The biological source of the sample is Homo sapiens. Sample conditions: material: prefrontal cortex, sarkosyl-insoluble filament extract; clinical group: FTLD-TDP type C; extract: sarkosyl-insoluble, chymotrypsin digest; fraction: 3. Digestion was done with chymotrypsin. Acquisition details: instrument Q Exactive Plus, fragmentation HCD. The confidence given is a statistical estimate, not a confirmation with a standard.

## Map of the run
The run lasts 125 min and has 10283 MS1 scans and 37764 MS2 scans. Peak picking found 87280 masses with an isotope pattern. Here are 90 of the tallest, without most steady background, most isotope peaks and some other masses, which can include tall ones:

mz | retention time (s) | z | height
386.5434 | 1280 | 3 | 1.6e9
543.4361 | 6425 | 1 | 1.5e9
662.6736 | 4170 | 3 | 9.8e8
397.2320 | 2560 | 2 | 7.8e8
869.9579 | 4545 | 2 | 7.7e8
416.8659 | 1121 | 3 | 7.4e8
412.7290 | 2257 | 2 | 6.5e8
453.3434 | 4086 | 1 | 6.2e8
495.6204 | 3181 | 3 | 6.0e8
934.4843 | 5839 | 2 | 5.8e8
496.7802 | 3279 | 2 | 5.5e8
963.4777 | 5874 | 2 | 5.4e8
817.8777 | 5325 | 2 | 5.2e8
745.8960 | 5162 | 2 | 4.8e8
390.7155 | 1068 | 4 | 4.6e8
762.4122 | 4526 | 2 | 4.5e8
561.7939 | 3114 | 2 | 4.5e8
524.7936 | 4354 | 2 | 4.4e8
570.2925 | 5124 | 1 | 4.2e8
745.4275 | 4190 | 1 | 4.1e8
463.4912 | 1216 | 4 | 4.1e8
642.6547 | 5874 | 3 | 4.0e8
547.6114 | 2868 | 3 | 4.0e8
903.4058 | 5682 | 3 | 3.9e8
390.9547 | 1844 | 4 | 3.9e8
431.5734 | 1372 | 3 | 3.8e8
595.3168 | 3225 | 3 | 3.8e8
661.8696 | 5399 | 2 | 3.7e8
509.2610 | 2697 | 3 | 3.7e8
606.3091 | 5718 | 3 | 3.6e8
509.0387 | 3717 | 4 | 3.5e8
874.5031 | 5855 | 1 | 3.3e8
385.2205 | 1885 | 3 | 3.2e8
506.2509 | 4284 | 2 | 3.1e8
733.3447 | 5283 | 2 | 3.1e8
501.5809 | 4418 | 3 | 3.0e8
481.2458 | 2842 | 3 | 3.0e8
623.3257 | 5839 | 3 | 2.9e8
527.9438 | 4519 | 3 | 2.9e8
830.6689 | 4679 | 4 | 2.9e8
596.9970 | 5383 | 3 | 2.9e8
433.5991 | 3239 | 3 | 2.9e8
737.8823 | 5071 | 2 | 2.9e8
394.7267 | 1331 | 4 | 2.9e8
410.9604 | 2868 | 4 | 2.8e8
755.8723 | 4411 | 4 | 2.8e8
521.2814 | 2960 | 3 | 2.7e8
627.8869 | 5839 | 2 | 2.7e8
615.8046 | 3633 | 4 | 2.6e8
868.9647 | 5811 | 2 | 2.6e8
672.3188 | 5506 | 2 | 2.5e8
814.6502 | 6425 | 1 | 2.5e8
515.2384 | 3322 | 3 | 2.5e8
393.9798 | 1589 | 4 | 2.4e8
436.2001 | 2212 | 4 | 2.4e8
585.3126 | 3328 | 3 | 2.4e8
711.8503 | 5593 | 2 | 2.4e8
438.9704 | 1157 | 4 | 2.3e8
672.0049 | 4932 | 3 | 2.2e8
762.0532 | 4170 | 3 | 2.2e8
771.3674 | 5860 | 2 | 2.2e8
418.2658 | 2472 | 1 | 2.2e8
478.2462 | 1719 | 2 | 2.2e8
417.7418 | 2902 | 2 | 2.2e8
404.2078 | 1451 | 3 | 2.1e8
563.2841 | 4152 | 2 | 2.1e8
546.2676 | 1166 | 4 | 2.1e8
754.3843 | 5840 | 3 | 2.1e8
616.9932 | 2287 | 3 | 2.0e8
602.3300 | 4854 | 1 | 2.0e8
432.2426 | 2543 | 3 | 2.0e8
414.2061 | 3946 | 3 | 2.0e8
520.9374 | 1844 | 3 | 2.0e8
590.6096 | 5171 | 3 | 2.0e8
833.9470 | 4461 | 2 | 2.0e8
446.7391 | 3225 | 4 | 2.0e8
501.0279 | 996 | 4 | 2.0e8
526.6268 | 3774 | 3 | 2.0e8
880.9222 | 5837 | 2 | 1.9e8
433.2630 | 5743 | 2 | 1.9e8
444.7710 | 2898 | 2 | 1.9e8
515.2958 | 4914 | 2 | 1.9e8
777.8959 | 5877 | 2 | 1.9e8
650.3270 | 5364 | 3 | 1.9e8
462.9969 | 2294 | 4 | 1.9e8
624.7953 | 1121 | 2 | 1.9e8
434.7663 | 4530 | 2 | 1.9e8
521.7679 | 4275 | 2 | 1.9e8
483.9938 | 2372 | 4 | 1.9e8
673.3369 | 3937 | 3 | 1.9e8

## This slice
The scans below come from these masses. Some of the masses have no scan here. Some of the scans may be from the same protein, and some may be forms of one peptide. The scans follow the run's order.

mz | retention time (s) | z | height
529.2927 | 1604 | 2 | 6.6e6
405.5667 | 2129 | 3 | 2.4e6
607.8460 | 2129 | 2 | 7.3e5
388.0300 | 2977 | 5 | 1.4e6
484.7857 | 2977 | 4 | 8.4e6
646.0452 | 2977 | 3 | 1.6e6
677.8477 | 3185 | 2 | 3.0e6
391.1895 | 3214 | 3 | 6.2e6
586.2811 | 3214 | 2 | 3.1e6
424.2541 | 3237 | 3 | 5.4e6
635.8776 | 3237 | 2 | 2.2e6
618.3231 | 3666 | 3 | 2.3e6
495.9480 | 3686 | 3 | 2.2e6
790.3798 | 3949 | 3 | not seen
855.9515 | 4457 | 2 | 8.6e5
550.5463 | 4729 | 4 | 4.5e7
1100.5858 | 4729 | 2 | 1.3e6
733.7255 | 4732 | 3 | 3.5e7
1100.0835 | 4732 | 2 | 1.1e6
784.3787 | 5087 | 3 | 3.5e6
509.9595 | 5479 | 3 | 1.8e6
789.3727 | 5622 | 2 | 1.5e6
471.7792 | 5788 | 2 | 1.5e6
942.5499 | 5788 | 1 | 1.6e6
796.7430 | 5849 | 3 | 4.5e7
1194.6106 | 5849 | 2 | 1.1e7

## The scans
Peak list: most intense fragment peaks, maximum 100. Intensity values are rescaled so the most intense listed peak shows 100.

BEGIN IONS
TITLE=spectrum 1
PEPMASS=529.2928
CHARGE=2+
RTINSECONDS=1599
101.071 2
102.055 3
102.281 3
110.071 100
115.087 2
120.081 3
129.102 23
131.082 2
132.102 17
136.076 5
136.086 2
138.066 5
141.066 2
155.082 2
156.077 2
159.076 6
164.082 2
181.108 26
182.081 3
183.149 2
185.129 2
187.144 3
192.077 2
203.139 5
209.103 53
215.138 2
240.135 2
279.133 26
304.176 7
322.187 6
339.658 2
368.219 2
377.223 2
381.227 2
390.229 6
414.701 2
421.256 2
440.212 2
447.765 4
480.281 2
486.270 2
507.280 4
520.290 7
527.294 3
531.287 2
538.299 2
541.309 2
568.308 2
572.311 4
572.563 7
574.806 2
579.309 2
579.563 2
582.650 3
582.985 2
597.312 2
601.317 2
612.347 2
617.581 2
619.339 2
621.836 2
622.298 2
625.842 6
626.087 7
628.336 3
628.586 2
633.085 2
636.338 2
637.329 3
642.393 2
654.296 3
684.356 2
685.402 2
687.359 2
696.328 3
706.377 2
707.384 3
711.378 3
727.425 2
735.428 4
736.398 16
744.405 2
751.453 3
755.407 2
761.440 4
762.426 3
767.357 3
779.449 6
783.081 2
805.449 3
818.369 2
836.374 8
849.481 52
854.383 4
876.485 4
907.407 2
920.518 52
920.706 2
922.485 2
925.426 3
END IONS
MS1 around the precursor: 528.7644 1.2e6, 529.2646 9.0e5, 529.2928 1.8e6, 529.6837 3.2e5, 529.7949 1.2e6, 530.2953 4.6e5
Peaks accounted for: immonium H = 110.071, immonium Y = 136.076, a2 = 181.108, y1 = 182.081, internal-AI = 185.129, b2 = 209.103, y2 = 279.133, b3-H2O = 304.176, b3 = 322.187, b7-H2O 2+ = 381.227, b7 2+ = 390.229, b4 = 421.256, prec-H2O 2+ = 520.290, y5 = 637.329, y6 = 736.398, a7 = 751.453, b7-H2O = 761.440, b7-NH3 = 762.426, b7 = 779.449, y7 = 849.481, y8 = 920.518
Potential peptides:
- HAIVRTTPY | near certain, 99%

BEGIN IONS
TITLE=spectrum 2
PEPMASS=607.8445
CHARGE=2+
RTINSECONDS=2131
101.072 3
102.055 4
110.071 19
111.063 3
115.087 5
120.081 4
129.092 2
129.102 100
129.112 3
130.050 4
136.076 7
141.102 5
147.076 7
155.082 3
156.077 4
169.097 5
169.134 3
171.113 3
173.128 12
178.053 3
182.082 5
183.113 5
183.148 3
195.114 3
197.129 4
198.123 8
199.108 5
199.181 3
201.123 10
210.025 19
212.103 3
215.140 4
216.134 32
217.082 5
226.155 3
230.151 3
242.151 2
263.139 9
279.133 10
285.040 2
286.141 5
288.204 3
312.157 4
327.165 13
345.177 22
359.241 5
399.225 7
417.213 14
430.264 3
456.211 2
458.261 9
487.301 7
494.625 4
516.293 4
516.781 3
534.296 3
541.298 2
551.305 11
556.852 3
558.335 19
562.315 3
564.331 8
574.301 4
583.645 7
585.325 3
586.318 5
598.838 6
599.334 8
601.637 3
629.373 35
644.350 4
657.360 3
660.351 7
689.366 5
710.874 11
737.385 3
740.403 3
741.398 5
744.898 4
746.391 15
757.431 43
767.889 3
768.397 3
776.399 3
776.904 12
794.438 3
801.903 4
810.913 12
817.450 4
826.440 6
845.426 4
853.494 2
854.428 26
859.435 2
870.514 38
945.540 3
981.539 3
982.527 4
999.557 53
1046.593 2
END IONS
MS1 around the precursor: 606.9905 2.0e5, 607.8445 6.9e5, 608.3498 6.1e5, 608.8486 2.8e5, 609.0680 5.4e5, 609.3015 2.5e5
Peaks accounted for: immonium Q = 101.072, immonium E = 102.055, immonium R = 129.112, b2-H2O = 198.123, b2-NH3 = 199.108, b2 = 216.134, y2 = 288.204, b3-H2O = 327.165, b3 = 345.177, y3 = 359.241, a4 = 430.264, b4 = 458.261, y4 = 487.301, y5 = 558.335, y10 2+ = 564.331, b5 = 586.318, prec-H2O 2+ = 598.838, prec-NH3 2+ = 599.334, y6 = 629.373, b6 = 657.360, y7-NH3 = 740.403, y7 = 757.431, y8-NH3 = 853.494, y8 = 870.514, y9-H2O = 981.539, y9-NH3 = 982.527, y9 = 999.557
Potential peptides:
- SKELQAAQARL | near certain, 99%

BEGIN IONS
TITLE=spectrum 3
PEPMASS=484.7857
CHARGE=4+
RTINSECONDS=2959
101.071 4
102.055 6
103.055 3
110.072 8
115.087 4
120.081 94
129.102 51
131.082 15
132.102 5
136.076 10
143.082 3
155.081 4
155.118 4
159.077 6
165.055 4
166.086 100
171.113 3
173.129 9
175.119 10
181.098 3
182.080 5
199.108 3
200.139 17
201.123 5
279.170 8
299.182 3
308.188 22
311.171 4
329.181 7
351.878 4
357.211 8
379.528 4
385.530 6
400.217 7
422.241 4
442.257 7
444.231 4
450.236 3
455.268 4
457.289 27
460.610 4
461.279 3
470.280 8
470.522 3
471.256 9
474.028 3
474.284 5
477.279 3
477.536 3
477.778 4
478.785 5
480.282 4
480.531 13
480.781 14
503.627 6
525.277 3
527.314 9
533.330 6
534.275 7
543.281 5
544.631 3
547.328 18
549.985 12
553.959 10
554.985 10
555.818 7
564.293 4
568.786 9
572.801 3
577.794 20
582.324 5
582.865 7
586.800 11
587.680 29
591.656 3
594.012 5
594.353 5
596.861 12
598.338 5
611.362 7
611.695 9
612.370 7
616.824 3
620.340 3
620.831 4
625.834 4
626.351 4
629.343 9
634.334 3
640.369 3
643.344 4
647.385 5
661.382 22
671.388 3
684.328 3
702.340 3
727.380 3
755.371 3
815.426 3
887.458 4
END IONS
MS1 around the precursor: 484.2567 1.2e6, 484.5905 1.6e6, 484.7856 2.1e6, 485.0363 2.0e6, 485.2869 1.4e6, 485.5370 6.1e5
Peaks accounted for: immonium Q = 101.071, immonium E = 102.055, a2 = 131.082, b2 = 159.077, y1 = 175.119, y5 2+ = 308.188, y9 3+ = 351.878, y7 2+ = 422.241, b8 2+ = 442.257, y12 3+ = 460.610, y4-NH3 = 470.280, y8 2+ = 478.785, prec-H2O 4+ = 480.282, prec-NH3 4+ = 480.531, prec-NH3 4+ iso1 = 480.781, y13 3+ = 503.627, y9 2+ = 527.314, b10 2+ = 547.328, b15 3+ = 554.985, y10 2+ = 555.818, b11 2+ = 596.861, y5-NH3 = 598.338, y11 2+ = 612.370, b12 2+ = 661.382, y6-NH3 = 727.380
Potential peptides:
- SAIRERLGPLVEQGRVR | near certain, 99%

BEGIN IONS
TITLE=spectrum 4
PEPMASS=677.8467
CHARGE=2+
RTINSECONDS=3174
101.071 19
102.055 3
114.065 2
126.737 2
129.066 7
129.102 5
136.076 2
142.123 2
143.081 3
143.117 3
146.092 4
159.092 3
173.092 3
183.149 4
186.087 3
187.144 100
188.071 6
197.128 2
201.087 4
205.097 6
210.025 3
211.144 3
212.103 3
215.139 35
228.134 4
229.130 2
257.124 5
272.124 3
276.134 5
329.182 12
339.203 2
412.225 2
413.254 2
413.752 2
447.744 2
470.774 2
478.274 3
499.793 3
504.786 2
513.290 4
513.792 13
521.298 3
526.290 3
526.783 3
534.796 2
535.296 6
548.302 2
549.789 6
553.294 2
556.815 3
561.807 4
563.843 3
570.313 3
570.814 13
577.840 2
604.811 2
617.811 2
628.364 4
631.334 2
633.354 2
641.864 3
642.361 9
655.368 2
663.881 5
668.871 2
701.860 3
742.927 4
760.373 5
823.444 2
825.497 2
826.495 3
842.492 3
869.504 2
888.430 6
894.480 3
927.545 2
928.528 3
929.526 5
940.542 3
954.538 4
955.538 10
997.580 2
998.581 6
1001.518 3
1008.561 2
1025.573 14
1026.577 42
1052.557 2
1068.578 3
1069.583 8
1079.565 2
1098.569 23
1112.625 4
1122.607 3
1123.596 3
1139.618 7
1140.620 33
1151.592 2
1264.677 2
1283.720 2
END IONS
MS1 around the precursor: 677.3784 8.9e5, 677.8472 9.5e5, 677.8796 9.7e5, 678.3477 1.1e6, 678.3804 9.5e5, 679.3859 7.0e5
Peaks accounted for: a2 = 101.071, immonium E = 102.055, b2 = 129.066, immonium W = 159.092, y1 = 205.097, a3 = 229.130, b3 = 257.124, y2 = 276.134, y9 2+ = 549.789, y10-H2O 2+ = 604.811, y5 = 631.334, y6 = 760.373, y7 = 888.430, y8 = 1001.518, b10 = 1079.565, y9 = 1098.569
Potential peptides:
- AGQPLQERAQAW | near certain, 99%

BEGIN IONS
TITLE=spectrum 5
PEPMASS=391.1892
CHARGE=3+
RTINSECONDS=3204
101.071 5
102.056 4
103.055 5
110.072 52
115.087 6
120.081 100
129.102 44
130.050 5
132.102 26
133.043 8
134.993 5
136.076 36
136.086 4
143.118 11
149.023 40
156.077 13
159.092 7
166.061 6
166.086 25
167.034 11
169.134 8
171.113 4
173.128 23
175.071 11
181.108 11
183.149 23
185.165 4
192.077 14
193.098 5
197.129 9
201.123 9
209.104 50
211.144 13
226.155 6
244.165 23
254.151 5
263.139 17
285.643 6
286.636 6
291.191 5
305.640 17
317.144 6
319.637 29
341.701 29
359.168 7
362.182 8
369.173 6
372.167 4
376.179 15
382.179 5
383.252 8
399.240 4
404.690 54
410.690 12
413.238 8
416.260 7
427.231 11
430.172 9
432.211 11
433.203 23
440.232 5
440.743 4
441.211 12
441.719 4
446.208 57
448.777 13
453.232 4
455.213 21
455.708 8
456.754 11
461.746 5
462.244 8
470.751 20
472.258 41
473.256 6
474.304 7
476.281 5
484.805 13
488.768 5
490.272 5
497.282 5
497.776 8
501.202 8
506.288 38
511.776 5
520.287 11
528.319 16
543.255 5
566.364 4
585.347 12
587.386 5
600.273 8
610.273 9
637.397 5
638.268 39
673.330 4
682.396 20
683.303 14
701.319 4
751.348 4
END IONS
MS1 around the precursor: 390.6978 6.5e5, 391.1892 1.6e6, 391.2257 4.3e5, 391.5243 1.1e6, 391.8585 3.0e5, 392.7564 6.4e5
Peaks accounted for: immonium E = 102.056, immonium H = 110.072, immonium F = 120.081, immonium Y = 136.076, y1 = 166.086, a2 = 181.108, b2 = 209.104, y2 = 263.139, b5 2+ = 319.637, b3 = 372.167, b6 2+ = 376.179, b7 2+ = 404.690, internal-HYE = 430.172, b8-H2O 2+ = 446.208, b8 2+ = 455.213, internal-YEHL = 543.255, a5 = 610.273, b5 = 638.268, b6 = 751.348
Potential peptides:
- AHYEHLGTPF | near certain, 99%

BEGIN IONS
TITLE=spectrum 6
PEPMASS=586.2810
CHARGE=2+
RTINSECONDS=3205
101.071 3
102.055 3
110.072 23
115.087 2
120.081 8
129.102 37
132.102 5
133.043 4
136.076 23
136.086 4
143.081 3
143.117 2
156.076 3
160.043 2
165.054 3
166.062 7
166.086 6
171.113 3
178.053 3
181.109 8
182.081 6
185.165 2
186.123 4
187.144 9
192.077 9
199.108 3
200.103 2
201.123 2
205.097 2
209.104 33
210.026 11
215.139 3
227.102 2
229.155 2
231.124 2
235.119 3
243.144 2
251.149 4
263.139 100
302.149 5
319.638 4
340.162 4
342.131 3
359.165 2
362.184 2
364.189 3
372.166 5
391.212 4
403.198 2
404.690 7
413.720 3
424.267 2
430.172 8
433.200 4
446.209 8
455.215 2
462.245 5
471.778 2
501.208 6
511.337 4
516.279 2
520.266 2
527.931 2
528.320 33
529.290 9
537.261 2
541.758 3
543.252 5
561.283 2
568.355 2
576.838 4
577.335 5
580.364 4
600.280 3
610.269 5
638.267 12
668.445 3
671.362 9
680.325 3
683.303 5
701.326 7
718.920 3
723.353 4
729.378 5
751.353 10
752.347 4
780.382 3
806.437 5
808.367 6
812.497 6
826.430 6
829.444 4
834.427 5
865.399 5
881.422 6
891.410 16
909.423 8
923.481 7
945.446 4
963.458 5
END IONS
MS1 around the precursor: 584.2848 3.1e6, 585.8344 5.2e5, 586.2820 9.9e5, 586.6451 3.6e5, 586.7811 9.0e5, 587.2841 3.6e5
Same neutral mass as scan 5, at another charge and at about the same time. Recurring here: that scan's b3, b5, b5 2+, b6, b7 2+, b8 2+, y1 and y2.
Peaks accounted for: immonium E = 102.055, immonium H = 110.072, immonium F = 120.081, immonium Y = 136.076, internal-LG-CO = 143.117, y1 = 166.086, internal-LG = 171.113, a2 = 181.109, internal-TP = 199.108, b2 = 209.104, internal-HL = 251.149, y2 = 263.139, b5 2+ = 319.638, y3 = 364.189, b3 = 372.166, y4-H2O = 403.198, b7 2+ = 404.690, internal-HYE = 430.172, b8-H2O 2+ = 446.209, b8 2+ = 455.215, b4 = 501.208, y5-H2O = 516.279, y9-H2O 2+ = 541.758, a5 = 610.269, b5 = 638.267, a6 = 723.353, b6 = 751.353, a7 = 780.382, b7 = 808.367, a8 = 881.422, b8-H2O = 891.410, b8 = 909.423, y8-H2O = 945.446, y8 = 963.458
Potential peptides:
- AHYEHLGTPF | near certain, 99%

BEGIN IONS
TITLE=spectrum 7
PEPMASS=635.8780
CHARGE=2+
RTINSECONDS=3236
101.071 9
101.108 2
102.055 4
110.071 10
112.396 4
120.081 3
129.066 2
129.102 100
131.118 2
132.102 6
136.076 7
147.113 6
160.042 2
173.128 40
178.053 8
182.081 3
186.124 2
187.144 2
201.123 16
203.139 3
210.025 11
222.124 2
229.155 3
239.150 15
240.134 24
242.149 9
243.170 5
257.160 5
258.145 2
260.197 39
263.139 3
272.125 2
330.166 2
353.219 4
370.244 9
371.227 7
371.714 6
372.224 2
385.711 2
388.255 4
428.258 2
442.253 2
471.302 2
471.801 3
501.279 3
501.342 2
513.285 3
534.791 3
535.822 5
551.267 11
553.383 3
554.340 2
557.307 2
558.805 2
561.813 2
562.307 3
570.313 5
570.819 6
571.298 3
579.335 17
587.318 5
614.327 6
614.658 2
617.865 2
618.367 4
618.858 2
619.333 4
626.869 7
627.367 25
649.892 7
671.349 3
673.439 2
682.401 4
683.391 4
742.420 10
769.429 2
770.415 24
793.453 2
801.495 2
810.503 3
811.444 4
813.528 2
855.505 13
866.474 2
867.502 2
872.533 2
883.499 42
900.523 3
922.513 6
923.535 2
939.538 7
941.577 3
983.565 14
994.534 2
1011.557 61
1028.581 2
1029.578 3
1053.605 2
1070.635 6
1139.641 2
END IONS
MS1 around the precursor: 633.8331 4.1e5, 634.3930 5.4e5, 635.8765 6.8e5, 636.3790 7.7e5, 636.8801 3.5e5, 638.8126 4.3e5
Peaks accounted for: immonium Q = 101.071, immonium K = 101.108, immonium E = 102.055, y1 = 132.102, a2 = 173.128, b2 = 201.123, internal-LQ = 242.149, y2-NH3 = 243.170, internal-QK = 257.160, y2 = 260.197, b3 = 330.166, y3-H2O = 370.244, y3-NH3 = 371.227, b7 2+ = 385.711, y3 = 388.255, b8 2+ = 442.253, y8 2+ = 471.302, y8 2+ iso1 = 471.801, y4 = 501.342, y9 2+ = 535.822, b10-NH3 2+ = 561.813, b5 = 614.327, prec-H2O 2+ = 626.869, prec-NH3 2+ = 627.367, b6 = 671.349, a7 = 742.420, b7 = 770.415, y7 = 813.528, a8 = 855.505, b8-NH3 = 866.474, b8 = 883.499, a9 = 983.565, b9-NH3 = 994.534, b9 = 1011.557, y9-NH3 = 1053.605, y9 = 1070.635
Potential peptides:
- SLEQRGVLQKL | near certain, 99%

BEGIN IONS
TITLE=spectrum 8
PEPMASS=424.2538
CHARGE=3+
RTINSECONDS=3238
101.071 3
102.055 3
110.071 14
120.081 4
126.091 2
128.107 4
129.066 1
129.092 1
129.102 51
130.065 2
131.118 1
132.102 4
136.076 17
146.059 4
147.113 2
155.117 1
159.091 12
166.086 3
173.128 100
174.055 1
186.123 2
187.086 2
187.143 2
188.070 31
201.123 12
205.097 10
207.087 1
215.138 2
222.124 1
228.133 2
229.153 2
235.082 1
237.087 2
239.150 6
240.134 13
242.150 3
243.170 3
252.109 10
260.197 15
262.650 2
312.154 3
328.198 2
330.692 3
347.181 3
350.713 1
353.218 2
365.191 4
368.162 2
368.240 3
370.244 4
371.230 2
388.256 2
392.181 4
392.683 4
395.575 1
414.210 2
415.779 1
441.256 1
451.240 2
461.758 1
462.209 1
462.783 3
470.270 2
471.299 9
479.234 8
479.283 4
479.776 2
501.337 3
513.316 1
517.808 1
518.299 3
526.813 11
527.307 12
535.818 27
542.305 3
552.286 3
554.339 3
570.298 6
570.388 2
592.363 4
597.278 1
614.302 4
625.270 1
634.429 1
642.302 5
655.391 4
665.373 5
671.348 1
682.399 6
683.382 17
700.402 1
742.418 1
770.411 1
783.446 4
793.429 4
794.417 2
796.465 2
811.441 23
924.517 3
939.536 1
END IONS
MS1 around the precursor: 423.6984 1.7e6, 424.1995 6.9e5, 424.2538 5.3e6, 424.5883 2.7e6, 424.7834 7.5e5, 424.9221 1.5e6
Same neutral mass as scan 7, at another charge and at about the same time. Shared peaks include that scan's b6, b7, y1, y2, y3, y4, y8 2+ and y9 2+.
Peaks accounted for: immonium Q = 101.071, immonium E = 102.055, y1 = 132.102, a2 = 173.128, b2 = 201.123, y2-NH3 = 243.170, y2 = 260.197, b3-H2O = 312.154, y3-H2O = 370.244, y3-NH3 = 371.230, y3 = 388.256, internal-EQR = 414.210, internal-QRGV = 441.256, y8-NH3 2+ = 462.783, y8 2+ = 471.299, y4 = 501.337, y9-H2O 2+ = 526.813, y9-NH3 2+ = 527.307, y9 2+ = 535.818, y10 2+ = 592.363, b6 = 671.348, a7 = 742.418, b7 = 770.411
Potential peptides:
- SLEQRGVLQKL | near certain, 99%

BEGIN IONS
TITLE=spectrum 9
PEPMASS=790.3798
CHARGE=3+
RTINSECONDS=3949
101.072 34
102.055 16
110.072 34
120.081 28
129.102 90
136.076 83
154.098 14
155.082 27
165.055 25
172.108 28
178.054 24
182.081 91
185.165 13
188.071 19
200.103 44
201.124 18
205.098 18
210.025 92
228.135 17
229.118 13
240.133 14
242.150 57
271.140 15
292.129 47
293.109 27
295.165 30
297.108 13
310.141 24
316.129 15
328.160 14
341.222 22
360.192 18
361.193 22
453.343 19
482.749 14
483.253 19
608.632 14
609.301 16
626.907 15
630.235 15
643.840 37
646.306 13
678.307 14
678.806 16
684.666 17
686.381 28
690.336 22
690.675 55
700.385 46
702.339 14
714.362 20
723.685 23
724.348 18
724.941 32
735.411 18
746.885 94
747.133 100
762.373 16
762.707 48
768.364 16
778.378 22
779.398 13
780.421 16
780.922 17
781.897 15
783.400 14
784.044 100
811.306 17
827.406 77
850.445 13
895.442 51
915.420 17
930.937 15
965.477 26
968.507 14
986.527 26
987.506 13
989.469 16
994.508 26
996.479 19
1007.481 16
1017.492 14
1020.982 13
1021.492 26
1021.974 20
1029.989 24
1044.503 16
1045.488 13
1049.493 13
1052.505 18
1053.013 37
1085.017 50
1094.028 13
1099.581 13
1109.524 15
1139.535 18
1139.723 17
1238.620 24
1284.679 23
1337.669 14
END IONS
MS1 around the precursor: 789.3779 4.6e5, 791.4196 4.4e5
Peaks accounted for: a1 = 101.072, immonium E = 102.055, immonium Y = 136.076, a2 = 172.108, y1 = 182.081, b2 = 200.103, internal-LGA = 242.150, b3 = 271.140, y2-H2O = 292.129, y2-NH3 = 293.109, y2 = 310.141, b10-H2O 2+ = 482.749, b10-H2O 2+ iso1 = 483.253, b6-NH3 = 609.301, b13-H2O 2+ = 678.307, b13-NH3 2+ = 678.806, y6 = 735.411, prec-NH3 3+ = 784.044, b9-NH3 = 850.445, y7 = 895.442, b10-NH3 = 965.477, y8 = 994.508, b19-NH3 2+ = 1020.982, b19-NH3 2+ iso1 = 1021.492, b20-NH3 2+ = 1085.017, y9 = 1109.524
Potential peptides:
- QAAQARLGADM[Oxidation]EDVC[Carbamidomethyl]GRLVQY with an M+2 precursor | likely, 75%
- QAAQ[Deamidated]ARLGADM[Oxidation]EDVC[Carbamidomethyl]GRLVQY with an M+1 precursor | long shot, 15%
The extra dalton could be deamidation or an isotope peak.

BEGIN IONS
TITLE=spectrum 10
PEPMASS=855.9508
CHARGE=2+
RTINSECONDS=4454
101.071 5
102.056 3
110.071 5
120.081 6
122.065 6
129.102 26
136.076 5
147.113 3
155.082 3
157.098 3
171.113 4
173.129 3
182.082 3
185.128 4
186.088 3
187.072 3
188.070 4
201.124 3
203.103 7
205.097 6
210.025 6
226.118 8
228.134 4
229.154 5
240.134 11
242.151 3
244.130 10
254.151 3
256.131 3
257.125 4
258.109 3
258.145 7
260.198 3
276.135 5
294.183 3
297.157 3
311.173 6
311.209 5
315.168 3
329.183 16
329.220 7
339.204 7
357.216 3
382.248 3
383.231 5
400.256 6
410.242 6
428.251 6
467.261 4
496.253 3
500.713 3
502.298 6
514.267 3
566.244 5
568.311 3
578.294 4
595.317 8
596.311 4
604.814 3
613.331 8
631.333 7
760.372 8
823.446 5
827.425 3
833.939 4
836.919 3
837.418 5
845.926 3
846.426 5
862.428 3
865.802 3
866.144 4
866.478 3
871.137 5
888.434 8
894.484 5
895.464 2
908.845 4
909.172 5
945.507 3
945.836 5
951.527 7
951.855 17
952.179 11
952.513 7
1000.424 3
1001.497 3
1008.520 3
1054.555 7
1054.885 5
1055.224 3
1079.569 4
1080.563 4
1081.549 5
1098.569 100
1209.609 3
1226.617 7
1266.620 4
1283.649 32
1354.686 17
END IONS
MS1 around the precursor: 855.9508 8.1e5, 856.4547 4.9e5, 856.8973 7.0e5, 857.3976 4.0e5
Relative to scan 4, the neutral mass is about 356.21 Da heavier. Recurring here: scan 4's y1, y2, y5, y6, y7 and y9. Moved by the same mass: that scan's b3 to 613.331 (b7 here).
Peaks accounted for: immonium Q = 101.071, immonium E = 102.056, a2 = 129.102, b2 = 157.098, internal-SL-CO = 173.129, internal-LA = 185.128, internal-GQ = 186.088, internal-SL = 201.124, y1 = 205.097, b3-H2O = 226.118, internal-GSL-H2O = 240.134, internal-LQ = 242.151, b3 = 244.130, internal-AGQ = 257.125, internal-QE = 258.109, internal-GSL = 258.145, y2 = 276.135, internal-GSLA = 329.183, a4 = 329.220, b4-H2O = 339.204, b4 = 357.216, a5 = 400.256, b5-H2O = 410.242, b5 = 428.251, b6-H2O = 467.261, b7-H2O = 595.317, y10-H2O 2+ = 604.814, b7 = 613.331, y5 = 631.333, y6 = 760.372, y7 = 888.434, b10 = 951.527, b11 = 1080.563, y9-NH3 = 1081.549, y9 = 1098.569, y10-NH3 = 1209.609, y10 = 1226.617, y11-NH3 = 1266.620, y11 = 1283.649, y12 = 1354.686
Potential peptides:
- VGSLAGQPLQERAQAW | near certain, 99%

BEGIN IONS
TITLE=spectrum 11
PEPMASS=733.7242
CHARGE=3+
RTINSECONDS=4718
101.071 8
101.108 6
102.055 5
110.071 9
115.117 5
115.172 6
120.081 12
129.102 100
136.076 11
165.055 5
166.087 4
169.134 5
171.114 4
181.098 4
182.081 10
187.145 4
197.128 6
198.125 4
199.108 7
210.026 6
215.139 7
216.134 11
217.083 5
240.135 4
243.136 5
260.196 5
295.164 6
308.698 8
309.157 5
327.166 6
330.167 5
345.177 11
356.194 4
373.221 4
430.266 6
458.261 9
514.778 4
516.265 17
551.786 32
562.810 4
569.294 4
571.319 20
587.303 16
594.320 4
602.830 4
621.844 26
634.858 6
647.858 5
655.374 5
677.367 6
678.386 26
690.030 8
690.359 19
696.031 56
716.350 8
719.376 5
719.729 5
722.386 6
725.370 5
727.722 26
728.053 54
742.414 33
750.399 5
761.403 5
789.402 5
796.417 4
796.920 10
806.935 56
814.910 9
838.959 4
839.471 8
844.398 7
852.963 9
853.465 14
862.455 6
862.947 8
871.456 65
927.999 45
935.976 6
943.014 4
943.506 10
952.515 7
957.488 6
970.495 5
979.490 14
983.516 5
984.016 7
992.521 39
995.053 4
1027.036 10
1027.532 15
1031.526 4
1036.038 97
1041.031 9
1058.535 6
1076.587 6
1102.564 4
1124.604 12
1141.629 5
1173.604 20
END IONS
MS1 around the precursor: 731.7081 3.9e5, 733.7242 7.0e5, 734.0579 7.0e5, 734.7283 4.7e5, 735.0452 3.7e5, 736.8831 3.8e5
Peaks accounted for: immonium Q = 101.071, a1 = 101.108, immonium E = 102.055, internal-PV-CO = 169.134, internal-VA = 171.114, internal-LT-CO = 187.145, internal-PV = 197.128, b2-H2O = 198.125, b2-NH3 = 199.108, internal-LT = 215.139, b2 = 216.134, internal-SE = 217.083, internal-EL = 243.136, y5 2+ = 308.698, b3-H2O = 327.166, internal-SEL = 330.167, b3 = 345.177, y6 2+ = 373.221, a4 = 430.266, b4 = 458.261, y10-NH3 2+ = 562.810, b5-H2O = 569.294, y10 2+ = 571.319, b5 = 587.303, y11 2+ = 621.844, y12 2+ = 678.386, b6 = 716.350, prec-H2O 3+ = 727.722, prec-NH3 3+ = 728.053, y13 2+ = 742.414, y14 2+ = 806.935, b7 = 844.398, y15-H2O 2+ = 862.455, y15-NH3 2+ = 862.947, y15 2+ = 871.456, y16 2+ = 927.999, b8 = 957.488, y17-H2O 2+ = 983.516, y17-NH3 2+ = 984.016, y17 2+ = 992.521, y18-H2O 2+ = 1027.036, y18-NH3 2+ = 1027.532, y18 2+ = 1036.038, b9 = 1058.535, y10-NH3 = 1124.604, y10 = 1141.629
Potential peptides:
- KSELEEQLTPVAEETRARL | near certain, 99%

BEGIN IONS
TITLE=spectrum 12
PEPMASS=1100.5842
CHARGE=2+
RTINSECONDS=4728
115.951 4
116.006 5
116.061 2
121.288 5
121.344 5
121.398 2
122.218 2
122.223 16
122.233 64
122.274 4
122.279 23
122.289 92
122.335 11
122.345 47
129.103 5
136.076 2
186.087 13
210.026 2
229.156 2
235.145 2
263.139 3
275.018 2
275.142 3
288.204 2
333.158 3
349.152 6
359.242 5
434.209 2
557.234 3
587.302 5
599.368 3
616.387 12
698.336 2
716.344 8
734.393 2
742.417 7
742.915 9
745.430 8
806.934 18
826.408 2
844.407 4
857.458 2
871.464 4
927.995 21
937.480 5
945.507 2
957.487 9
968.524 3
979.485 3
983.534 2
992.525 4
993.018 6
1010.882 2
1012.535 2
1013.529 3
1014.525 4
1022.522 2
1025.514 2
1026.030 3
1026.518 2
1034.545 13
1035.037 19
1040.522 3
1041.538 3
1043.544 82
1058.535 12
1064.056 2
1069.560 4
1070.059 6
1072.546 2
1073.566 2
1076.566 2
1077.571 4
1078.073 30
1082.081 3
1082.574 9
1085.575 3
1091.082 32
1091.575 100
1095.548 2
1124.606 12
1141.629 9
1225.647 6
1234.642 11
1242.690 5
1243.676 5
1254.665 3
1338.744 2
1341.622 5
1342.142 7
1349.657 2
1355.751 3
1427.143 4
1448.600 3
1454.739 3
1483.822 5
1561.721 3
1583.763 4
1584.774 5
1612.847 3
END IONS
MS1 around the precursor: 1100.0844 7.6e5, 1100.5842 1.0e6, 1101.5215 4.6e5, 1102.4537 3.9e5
Peaks accounted for: y2 = 288.204, y3 = 359.242, b5 = 587.302, y5-NH3 = 599.368, y5 = 616.387, b6-H2O = 698.336, b6 = 716.344, y13 2+ = 742.417, y13 2+ iso1 = 742.915, y6 = 745.430, y14 2+ = 806.934, b7-H2O = 826.408, b7 = 844.407, y7-NH3 = 857.458, y15 2+ = 871.464, y16 2+ = 927.995, y8 = 945.507, b8 = 957.487, y17-H2O 2+ = 983.534, y17 2+ = 992.525, y17 2+ iso1 = 993.018, b18-H2O 2+ = 1025.514, b18-NH3 2+ = 1026.030, b18 2+ = 1034.545, b18 2+ iso1 = 1035.037, b9-H2O = 1040.522, b9 = 1058.535, prec-H2O 2+ = 1091.082, prec-NH3 2+ = 1091.575, y10-NH3 = 1124.606, y10 = 1141.629, y11-NH3 = 1225.647, y11 = 1242.690, b11 = 1254.665, y12-NH3 = 1338.744, y12 = 1355.751, b13 = 1454.739, y13 = 1483.822, b14 = 1583.763, b14 iso1 = 1584.774, y14 = 1612.847
Potential peptides:
- KSELEEQLTPVAEETRARL with an M+1 precursor | near certain, 99%

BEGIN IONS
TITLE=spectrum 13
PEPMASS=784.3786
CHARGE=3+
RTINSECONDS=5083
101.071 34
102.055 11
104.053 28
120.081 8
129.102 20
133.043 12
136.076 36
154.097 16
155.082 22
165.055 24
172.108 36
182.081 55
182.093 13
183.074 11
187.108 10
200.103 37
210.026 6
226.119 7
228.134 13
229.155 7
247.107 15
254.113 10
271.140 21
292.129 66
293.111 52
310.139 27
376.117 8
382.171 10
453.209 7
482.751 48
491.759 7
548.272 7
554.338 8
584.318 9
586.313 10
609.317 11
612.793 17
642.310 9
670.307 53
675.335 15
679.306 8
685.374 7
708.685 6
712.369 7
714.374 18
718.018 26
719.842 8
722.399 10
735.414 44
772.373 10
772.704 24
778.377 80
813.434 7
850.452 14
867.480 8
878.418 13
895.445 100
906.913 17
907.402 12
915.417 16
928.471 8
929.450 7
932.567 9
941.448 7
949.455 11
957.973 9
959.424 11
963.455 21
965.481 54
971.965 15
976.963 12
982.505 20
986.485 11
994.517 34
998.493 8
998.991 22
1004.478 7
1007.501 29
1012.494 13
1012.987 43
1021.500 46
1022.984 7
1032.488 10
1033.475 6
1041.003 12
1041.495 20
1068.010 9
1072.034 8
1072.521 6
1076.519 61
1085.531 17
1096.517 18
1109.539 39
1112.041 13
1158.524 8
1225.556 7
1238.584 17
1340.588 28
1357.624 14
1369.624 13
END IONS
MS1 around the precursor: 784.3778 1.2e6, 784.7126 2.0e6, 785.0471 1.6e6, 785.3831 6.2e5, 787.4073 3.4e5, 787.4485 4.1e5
Peaks accounted for: a1 = 101.071, immonium E = 102.055, immonium M = 104.053, immonium C(cam) = 133.043, immonium Y = 136.076, a2 = 172.108, y1 = 182.081, b2-H2O = 182.093, b2-NH3 = 183.074, b2 = 200.103, internal-VQ = 228.134, b3-NH3 = 254.113, b3 = 271.140, y2-H2O = 292.129, y2-NH3 = 293.111, y2 = 310.139, internal-DME = 376.117, b4-NH3 = 382.171, b5-NH3 = 453.209, b10-H2O 2+ = 482.751, b10 2+ = 491.759, b11-H2O 2+ = 548.272, b6-NH3 = 609.317, b12-H2O 2+ = 612.793, b13-H2O 2+ = 670.307, b13 2+ = 679.306, y19 3+ = 718.018, b14-H2O 2+ = 719.842, b7-NH3 = 722.399, y6 = 735.414, prec-H2O 3+ = 778.377, b9-NH3 = 850.452, b9 = 867.480, y7-NH3 = 878.418, y7 = 895.445, b17-NH3 2+ = 906.913, b17 2+ = 915.417, y16 2+ = 941.448, b18-NH3 2+ = 963.455, b10-NH3 = 965.481, b18 2+ = 971.965, y17 2+ = 976.963, b10 = 982.505, y8 = 994.517, b19-H2O 2+ = 1012.494, b19-NH3 2+ = 1012.987, b19 2+ = 1021.500, y18-NH3 2+ = 1032.488, y18 2+ = 1041.003, y19-NH3 2+ = 1068.010, y19 2+ = 1076.519, b20 2+ = 1085.531, b11-NH3 = 1096.517, y9 = 1109.539, y20 2+ = 1112.041, b12-NH3 = 1225.556, y10 = 1238.584, b13-NH3 = 1340.588, b13 = 1357.624, y11 = 1369.624
Potential peptides:
- QAAQARLGADMEDVC[Carbamidomethyl]GRLVQY | near certain, 99%

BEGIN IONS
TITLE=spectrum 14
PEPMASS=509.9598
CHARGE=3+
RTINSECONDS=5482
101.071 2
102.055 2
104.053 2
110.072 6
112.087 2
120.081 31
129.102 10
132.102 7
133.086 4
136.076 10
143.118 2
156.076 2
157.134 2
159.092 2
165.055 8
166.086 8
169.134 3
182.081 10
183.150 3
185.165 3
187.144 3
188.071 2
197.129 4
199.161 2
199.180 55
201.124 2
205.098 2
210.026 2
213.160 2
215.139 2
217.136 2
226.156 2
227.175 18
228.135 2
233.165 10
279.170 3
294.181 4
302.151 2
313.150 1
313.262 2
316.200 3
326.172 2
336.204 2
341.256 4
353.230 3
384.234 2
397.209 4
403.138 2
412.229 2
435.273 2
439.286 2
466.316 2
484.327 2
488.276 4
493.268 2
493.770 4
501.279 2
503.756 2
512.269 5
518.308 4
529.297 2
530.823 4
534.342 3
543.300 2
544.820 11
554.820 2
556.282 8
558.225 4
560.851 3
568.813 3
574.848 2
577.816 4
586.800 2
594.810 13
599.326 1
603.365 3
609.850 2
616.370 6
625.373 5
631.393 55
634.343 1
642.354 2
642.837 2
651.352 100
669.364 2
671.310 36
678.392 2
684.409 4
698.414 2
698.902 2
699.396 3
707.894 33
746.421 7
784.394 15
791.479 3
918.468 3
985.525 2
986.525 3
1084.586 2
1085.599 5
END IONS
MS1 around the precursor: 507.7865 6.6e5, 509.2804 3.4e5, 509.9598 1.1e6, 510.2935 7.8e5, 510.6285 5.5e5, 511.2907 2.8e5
Peaks accounted for: immonium R-NH3 = 112.087, immonium F = 120.081, y1 = 166.086, internal-PV-CO = 169.134, internal-PV = 197.129, a2 = 199.180, b2 = 227.175, internal-LN = 228.135, y2 = 279.170, y5 2+ = 316.200, internal-PVR = 353.230, internal-LNR = 384.234, y3 = 435.273, internal-PVRI = 466.316, y4 = 534.342, y10 2+ = 594.810, y5 = 631.393, y11-NH3 2+ = 642.837, y11 2+ = 651.352, y12 2+ = 707.894, y6 = 746.421, y8 = 918.468
Potential peptides:
- LLLNRGDDPVRIF | near certain, 99%

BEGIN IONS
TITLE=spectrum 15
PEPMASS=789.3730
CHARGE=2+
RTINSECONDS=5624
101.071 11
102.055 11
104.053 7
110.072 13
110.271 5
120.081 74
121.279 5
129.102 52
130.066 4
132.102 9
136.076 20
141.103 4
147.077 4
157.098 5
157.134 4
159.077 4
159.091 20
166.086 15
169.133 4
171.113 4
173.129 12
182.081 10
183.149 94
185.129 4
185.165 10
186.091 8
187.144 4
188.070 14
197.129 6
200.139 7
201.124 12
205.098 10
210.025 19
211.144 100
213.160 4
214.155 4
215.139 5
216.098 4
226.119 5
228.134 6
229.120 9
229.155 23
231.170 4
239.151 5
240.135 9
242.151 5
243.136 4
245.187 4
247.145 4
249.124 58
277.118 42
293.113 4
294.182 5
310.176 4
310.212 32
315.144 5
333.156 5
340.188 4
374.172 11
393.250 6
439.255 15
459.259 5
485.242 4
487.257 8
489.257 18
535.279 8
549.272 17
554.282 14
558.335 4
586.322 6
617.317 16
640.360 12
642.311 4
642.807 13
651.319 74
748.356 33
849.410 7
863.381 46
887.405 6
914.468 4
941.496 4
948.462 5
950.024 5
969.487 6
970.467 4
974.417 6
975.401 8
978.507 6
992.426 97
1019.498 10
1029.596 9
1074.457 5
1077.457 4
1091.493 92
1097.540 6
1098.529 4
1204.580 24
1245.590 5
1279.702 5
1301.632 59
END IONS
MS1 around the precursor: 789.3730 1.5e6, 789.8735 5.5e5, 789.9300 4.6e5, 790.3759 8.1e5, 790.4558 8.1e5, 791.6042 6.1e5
Peaks accounted for: immonium Q = 101.071, immonium E = 102.055, immonium M = 104.053, immonium F = 120.081, immonium W = 159.091, internal-PL-CO = 183.149, internal-LV-CO = 185.165, internal-VE-CO = 201.124, y1 = 205.098, internal-PL = 211.144, internal-LV = 213.160, internal-VE = 229.120, a2 = 249.124, b2 = 277.118, internal-PLV = 310.212, y2-H2O = 315.144, y2 = 333.156, internal-EPL = 340.188, b3 = 374.172, internal-EPLV = 439.255, a4 = 459.259, b4 = 487.257, y3 = 489.257, internal-PLVED = 554.282, b5 = 586.322, y4 = 617.317, y10-H2O 2+ = 642.311, y10-NH3 2+ = 642.807, y10 2+ = 651.319, y5 = 748.356, y6 = 863.381, y7-H2O = 974.417, y7-NH3 = 975.401, y7 = 992.426, y8 = 1091.493, y9 = 1204.580, b10 = 1245.590, y10 = 1301.632
Potential peptides:
- FEPLVEDMQRQW | near certain, 99%

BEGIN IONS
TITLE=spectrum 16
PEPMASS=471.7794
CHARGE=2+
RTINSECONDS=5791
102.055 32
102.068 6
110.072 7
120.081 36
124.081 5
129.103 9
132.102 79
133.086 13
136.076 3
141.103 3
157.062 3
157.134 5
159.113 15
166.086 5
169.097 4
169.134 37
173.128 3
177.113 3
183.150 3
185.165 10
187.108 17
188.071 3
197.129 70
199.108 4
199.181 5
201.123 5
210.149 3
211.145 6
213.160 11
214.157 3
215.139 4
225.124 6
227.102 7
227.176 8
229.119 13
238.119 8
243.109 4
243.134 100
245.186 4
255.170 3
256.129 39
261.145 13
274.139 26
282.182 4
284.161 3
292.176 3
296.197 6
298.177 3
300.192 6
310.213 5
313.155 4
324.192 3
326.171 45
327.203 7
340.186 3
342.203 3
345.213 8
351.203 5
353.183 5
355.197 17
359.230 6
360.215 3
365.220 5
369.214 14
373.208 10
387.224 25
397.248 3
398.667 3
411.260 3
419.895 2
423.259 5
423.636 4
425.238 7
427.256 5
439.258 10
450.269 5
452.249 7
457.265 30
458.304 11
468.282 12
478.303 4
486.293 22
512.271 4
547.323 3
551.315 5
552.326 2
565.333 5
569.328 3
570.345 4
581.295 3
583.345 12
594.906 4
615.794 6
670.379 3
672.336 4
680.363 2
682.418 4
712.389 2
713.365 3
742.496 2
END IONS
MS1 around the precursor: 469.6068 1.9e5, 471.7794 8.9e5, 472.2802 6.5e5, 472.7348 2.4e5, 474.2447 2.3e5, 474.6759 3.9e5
Peaks accounted for: immonium E = 102.055, y1 = 132.102, a2 = 159.113, b2-H2O = 169.097, internal-PV-CO = 169.134, internal-LP-CO = 183.150, internal-VL-CO = 185.165, b2 = 187.108, internal-PV = 197.129, internal-VE-CO = 201.123, internal-LP = 211.145, internal-VL = 213.160, internal-VE = 229.119, y2-H2O = 243.134, b3-H2O = 256.129, y2 = 261.145, b3 = 274.139, internal-SVL-H2O = 282.182, internal-SVL = 300.192, internal-VLP = 310.213, internal-PVE = 326.171, y3-H2O = 342.203, a4 = 345.213, b4-H2O = 355.197, y3 = 360.215, b4 = 373.208, internal-SSVL = 387.224, y4-H2O = 439.258, y4 = 457.265, b5-H2O = 468.282, b5 = 486.293, b6-H2O = 565.333, y5 = 570.345, b6 = 583.345, b7 = 682.418
Potential peptides:
- VSSVLPVEL | near certain, 99%

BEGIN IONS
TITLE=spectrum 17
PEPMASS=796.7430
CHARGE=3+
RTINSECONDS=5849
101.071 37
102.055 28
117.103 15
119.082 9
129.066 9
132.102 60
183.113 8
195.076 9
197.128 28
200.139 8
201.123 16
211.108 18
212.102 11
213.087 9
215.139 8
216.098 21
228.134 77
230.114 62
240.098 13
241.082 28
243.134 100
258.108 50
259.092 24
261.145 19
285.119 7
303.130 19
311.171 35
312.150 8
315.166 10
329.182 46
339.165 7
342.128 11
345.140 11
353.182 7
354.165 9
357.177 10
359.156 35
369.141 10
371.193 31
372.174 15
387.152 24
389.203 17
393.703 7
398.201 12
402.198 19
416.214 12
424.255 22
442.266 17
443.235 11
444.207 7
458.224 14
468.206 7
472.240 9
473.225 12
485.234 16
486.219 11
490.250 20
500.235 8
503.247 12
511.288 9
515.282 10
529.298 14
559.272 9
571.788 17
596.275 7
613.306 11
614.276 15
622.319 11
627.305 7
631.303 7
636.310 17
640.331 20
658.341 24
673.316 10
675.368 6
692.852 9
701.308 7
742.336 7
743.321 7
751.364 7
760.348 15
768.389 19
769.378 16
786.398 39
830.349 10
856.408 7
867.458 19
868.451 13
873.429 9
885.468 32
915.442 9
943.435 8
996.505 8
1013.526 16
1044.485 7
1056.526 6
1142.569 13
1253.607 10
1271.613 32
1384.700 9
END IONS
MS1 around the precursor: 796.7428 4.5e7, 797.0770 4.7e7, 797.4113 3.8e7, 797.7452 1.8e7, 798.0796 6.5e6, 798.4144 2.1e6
Peaks accounted for: immonium Q = 101.071, immonium E = 102.055, y1 = 132.102, internal-LS-H2O = 183.113, internal-TL-H2O = 197.128, a2 = 200.139, internal-LS = 201.123, b2-NH3 = 211.108, internal-QT-H2O = 212.102, internal-TL = 215.139, internal-SQ = 216.098, b2 = 228.134, internal-QT = 230.114, internal-EQ-H2O = 240.098, internal-EE-H2O = 241.082, y2-H2O = 243.134, internal-EQ = 258.108, internal-EE = 259.092, y2 = 261.145, internal-SSQ-H2O = 285.119, internal-SSQ = 303.130, b3-H2O = 311.171, internal-SQV = 315.166, b3 = 329.182, internal-EQV-H2O = 339.165, internal-SEQ = 345.140, internal-EQV = 357.177, internal-TQE = 359.156, internal-QEE-H2O = 369.141, y3-H2O = 371.193, y3-NH3 = 372.174, internal-QEE = 387.152, y3 = 389.203, internal-SSQV = 402.198, internal-LSSQ = 416.214, b4-H2O = 424.255, b4 = 442.266, internal-SEQV = 444.207, internal-LSEQ = 458.224, y4-H2O = 472.240, y4-NH3 = 473.225, internal-EQVQ = 485.234, internal-VQEE = 486.219, y4 = 490.250, internal-QEEL = 500.235, b5-H2O = 511.288, b5 = 529.298, b6-H2O = 640.331, b6 = 658.341, b7-H2O = 768.389, b7-NH3 = 769.378, b7 = 786.398, b8-H2O = 867.458, y8-H2O = 873.429, b8 = 885.468, b9-NH3 = 996.505, b9 = 1013.526, b10 = 1142.569, b11-H2O = 1253.607, b11 = 1271.613, b12 = 1384.700
Potential peptides:
- VQTLSEQVQEELLSSQVTQEL | near certain, 99%

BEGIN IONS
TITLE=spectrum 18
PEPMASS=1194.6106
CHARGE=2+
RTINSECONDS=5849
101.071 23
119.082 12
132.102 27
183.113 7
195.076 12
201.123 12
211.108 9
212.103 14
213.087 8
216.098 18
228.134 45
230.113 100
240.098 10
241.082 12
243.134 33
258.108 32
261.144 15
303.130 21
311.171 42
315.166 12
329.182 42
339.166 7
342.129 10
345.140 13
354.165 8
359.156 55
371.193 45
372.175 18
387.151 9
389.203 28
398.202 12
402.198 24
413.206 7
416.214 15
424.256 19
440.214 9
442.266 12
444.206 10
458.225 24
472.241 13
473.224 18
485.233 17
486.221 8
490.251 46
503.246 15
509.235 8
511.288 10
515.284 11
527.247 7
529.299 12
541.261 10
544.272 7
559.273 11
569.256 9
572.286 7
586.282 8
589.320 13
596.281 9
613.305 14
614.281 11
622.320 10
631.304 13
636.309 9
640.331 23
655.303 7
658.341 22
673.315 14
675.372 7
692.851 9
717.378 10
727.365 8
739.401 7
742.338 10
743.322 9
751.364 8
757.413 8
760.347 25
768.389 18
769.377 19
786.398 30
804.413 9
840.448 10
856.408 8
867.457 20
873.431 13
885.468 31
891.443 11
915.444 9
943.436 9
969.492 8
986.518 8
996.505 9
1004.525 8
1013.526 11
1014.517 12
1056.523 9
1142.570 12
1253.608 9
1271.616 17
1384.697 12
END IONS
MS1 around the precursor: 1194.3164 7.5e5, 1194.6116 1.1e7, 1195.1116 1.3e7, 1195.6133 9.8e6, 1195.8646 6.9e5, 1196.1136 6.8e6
The same neutral mass as scan 17, in a different charge state and at about the same time. The peaks in common include that scan's b9, b10, b11, b12, y1, y2, y3 and y4.
Peaks accounted for: immonium Q = 101.071, y1 = 132.102, internal-LS-H2O = 183.113, internal-LS = 201.123, b2-NH3 = 211.108, internal-QT-H2O = 212.103, internal-SQ = 216.098, b2 = 228.134, internal-QT = 230.113, internal-EQ-H2O = 240.098, y2-H2O = 243.134, internal-EQ = 258.108, y2 = 261.144, internal-SSQ = 303.130, b3-H2O = 311.171, internal-SQV = 315.166, b3 = 329.182, internal-SEQ = 345.140, internal-TQE = 359.156, y3-H2O = 371.193, y3-NH3 = 372.175, internal-QEE = 387.151, y3 = 389.203, internal-SSQV = 402.198, internal-LSSQ = 416.214, b4-H2O = 424.256, b4 = 442.266, internal-SEQV = 444.206, internal-LSEQ = 458.225, y4-H2O = 472.241, y4-NH3 = 473.224, internal-EQVQ = 485.233, internal-VQEE = 486.221, y4 = 490.251, b5-H2O = 511.288, b5 = 529.299, y5 = 589.320, b6-H2O = 640.331, b6 = 658.341, y6 = 717.378, b7-H2O = 768.389, b7-NH3 = 769.377, b7 = 786.398, y7 = 804.413, b8-H2O = 867.457, y8-H2O = 873.431, b8 = 885.468, y8 = 891.443, y9-H2O = 986.518, b9-NH3 = 996.505, y9 = 1004.525, b9 = 1013.526, b10 = 1142.570, b11-H2O = 1253.608, b11 = 1271.616, b12 = 1384.697
Potential peptides:
- VQTLSEQVQEELLSSQVTQEL | near certain, 99%

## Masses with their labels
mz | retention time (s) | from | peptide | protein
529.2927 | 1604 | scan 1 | HAIVRTTPY | NCKIPSD
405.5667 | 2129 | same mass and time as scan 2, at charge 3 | SKELQAAQARL | APOE
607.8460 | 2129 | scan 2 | SKELQAAQARL | APOE
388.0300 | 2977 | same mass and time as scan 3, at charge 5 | SAIRERLGPLVEQGRVR | APOE
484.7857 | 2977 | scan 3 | SAIRERLGPLVEQGRVR | APOE
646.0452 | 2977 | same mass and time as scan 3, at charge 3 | SAIRERLGPLVEQGRVR | APOE
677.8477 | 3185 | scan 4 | AGQPLQERAQAW | APOE
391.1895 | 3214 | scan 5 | AHYEHLGTPF | NCKIPSD
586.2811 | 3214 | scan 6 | AHYEHLGTPF | NCKIPSD
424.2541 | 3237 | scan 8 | SLEQRGVLQKL | NCKIPSD
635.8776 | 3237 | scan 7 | SLEQRGVLQKL | NCKIPSD
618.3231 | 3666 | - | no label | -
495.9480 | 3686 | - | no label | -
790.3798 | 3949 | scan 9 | QAAQARLGADM[Oxidation]EDVC[Carbamidomethyl]GRLVQY with an M+2 precursor (uncertain) | APOE
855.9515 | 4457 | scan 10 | VGSLAGQPLQERAQAW | APOE
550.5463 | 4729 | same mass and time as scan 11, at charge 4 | KSELEEQLTPVAEETRARL | APOE
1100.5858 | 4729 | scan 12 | KSELEEQLTPVAEETRARL with an M+1 precursor | APOE
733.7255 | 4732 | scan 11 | KSELEEQLTPVAEETRARL | APOE
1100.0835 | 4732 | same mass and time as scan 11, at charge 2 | KSELEEQLTPVAEETRARL | APOE
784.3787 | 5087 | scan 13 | QAAQARLGADMEDVC[Carbamidomethyl]GRLVQY | APOE
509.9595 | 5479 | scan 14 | LLLNRGDDPVRIF | NCKIPSD
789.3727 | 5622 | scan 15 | FEPLVEDMQRQW | APOE
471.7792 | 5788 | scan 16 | VSSVLPVEL | NCKIPSD
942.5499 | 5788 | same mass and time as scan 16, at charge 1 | VSSVLPVEL | NCKIPSD
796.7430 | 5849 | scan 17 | VQTLSEQVQEELLSSQVTQEL | APOE
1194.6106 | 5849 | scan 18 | VQTLSEQVQEELLSSQVTQEL | APOE

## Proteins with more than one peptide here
- Scans 1, 5, 6, 7, 8, 14 and 16: 5 peptides of NCK-interacting protein with SH3 domain (NCKIPSD, Q9NZQ3). These scans cover residues 86-96, 479-487, 521-530, 592-604 and 665-673 of its 722 residues.
- Scans 2, 3, 4, 9, 10, 11, 12, 13, 15, 17 and 18: 8 peptides of Apolipoprotein E (APOE, P02649). These scans cover residues 58-78, 93-136, 193-209, 213-228 and 283-294 of its 317 residues.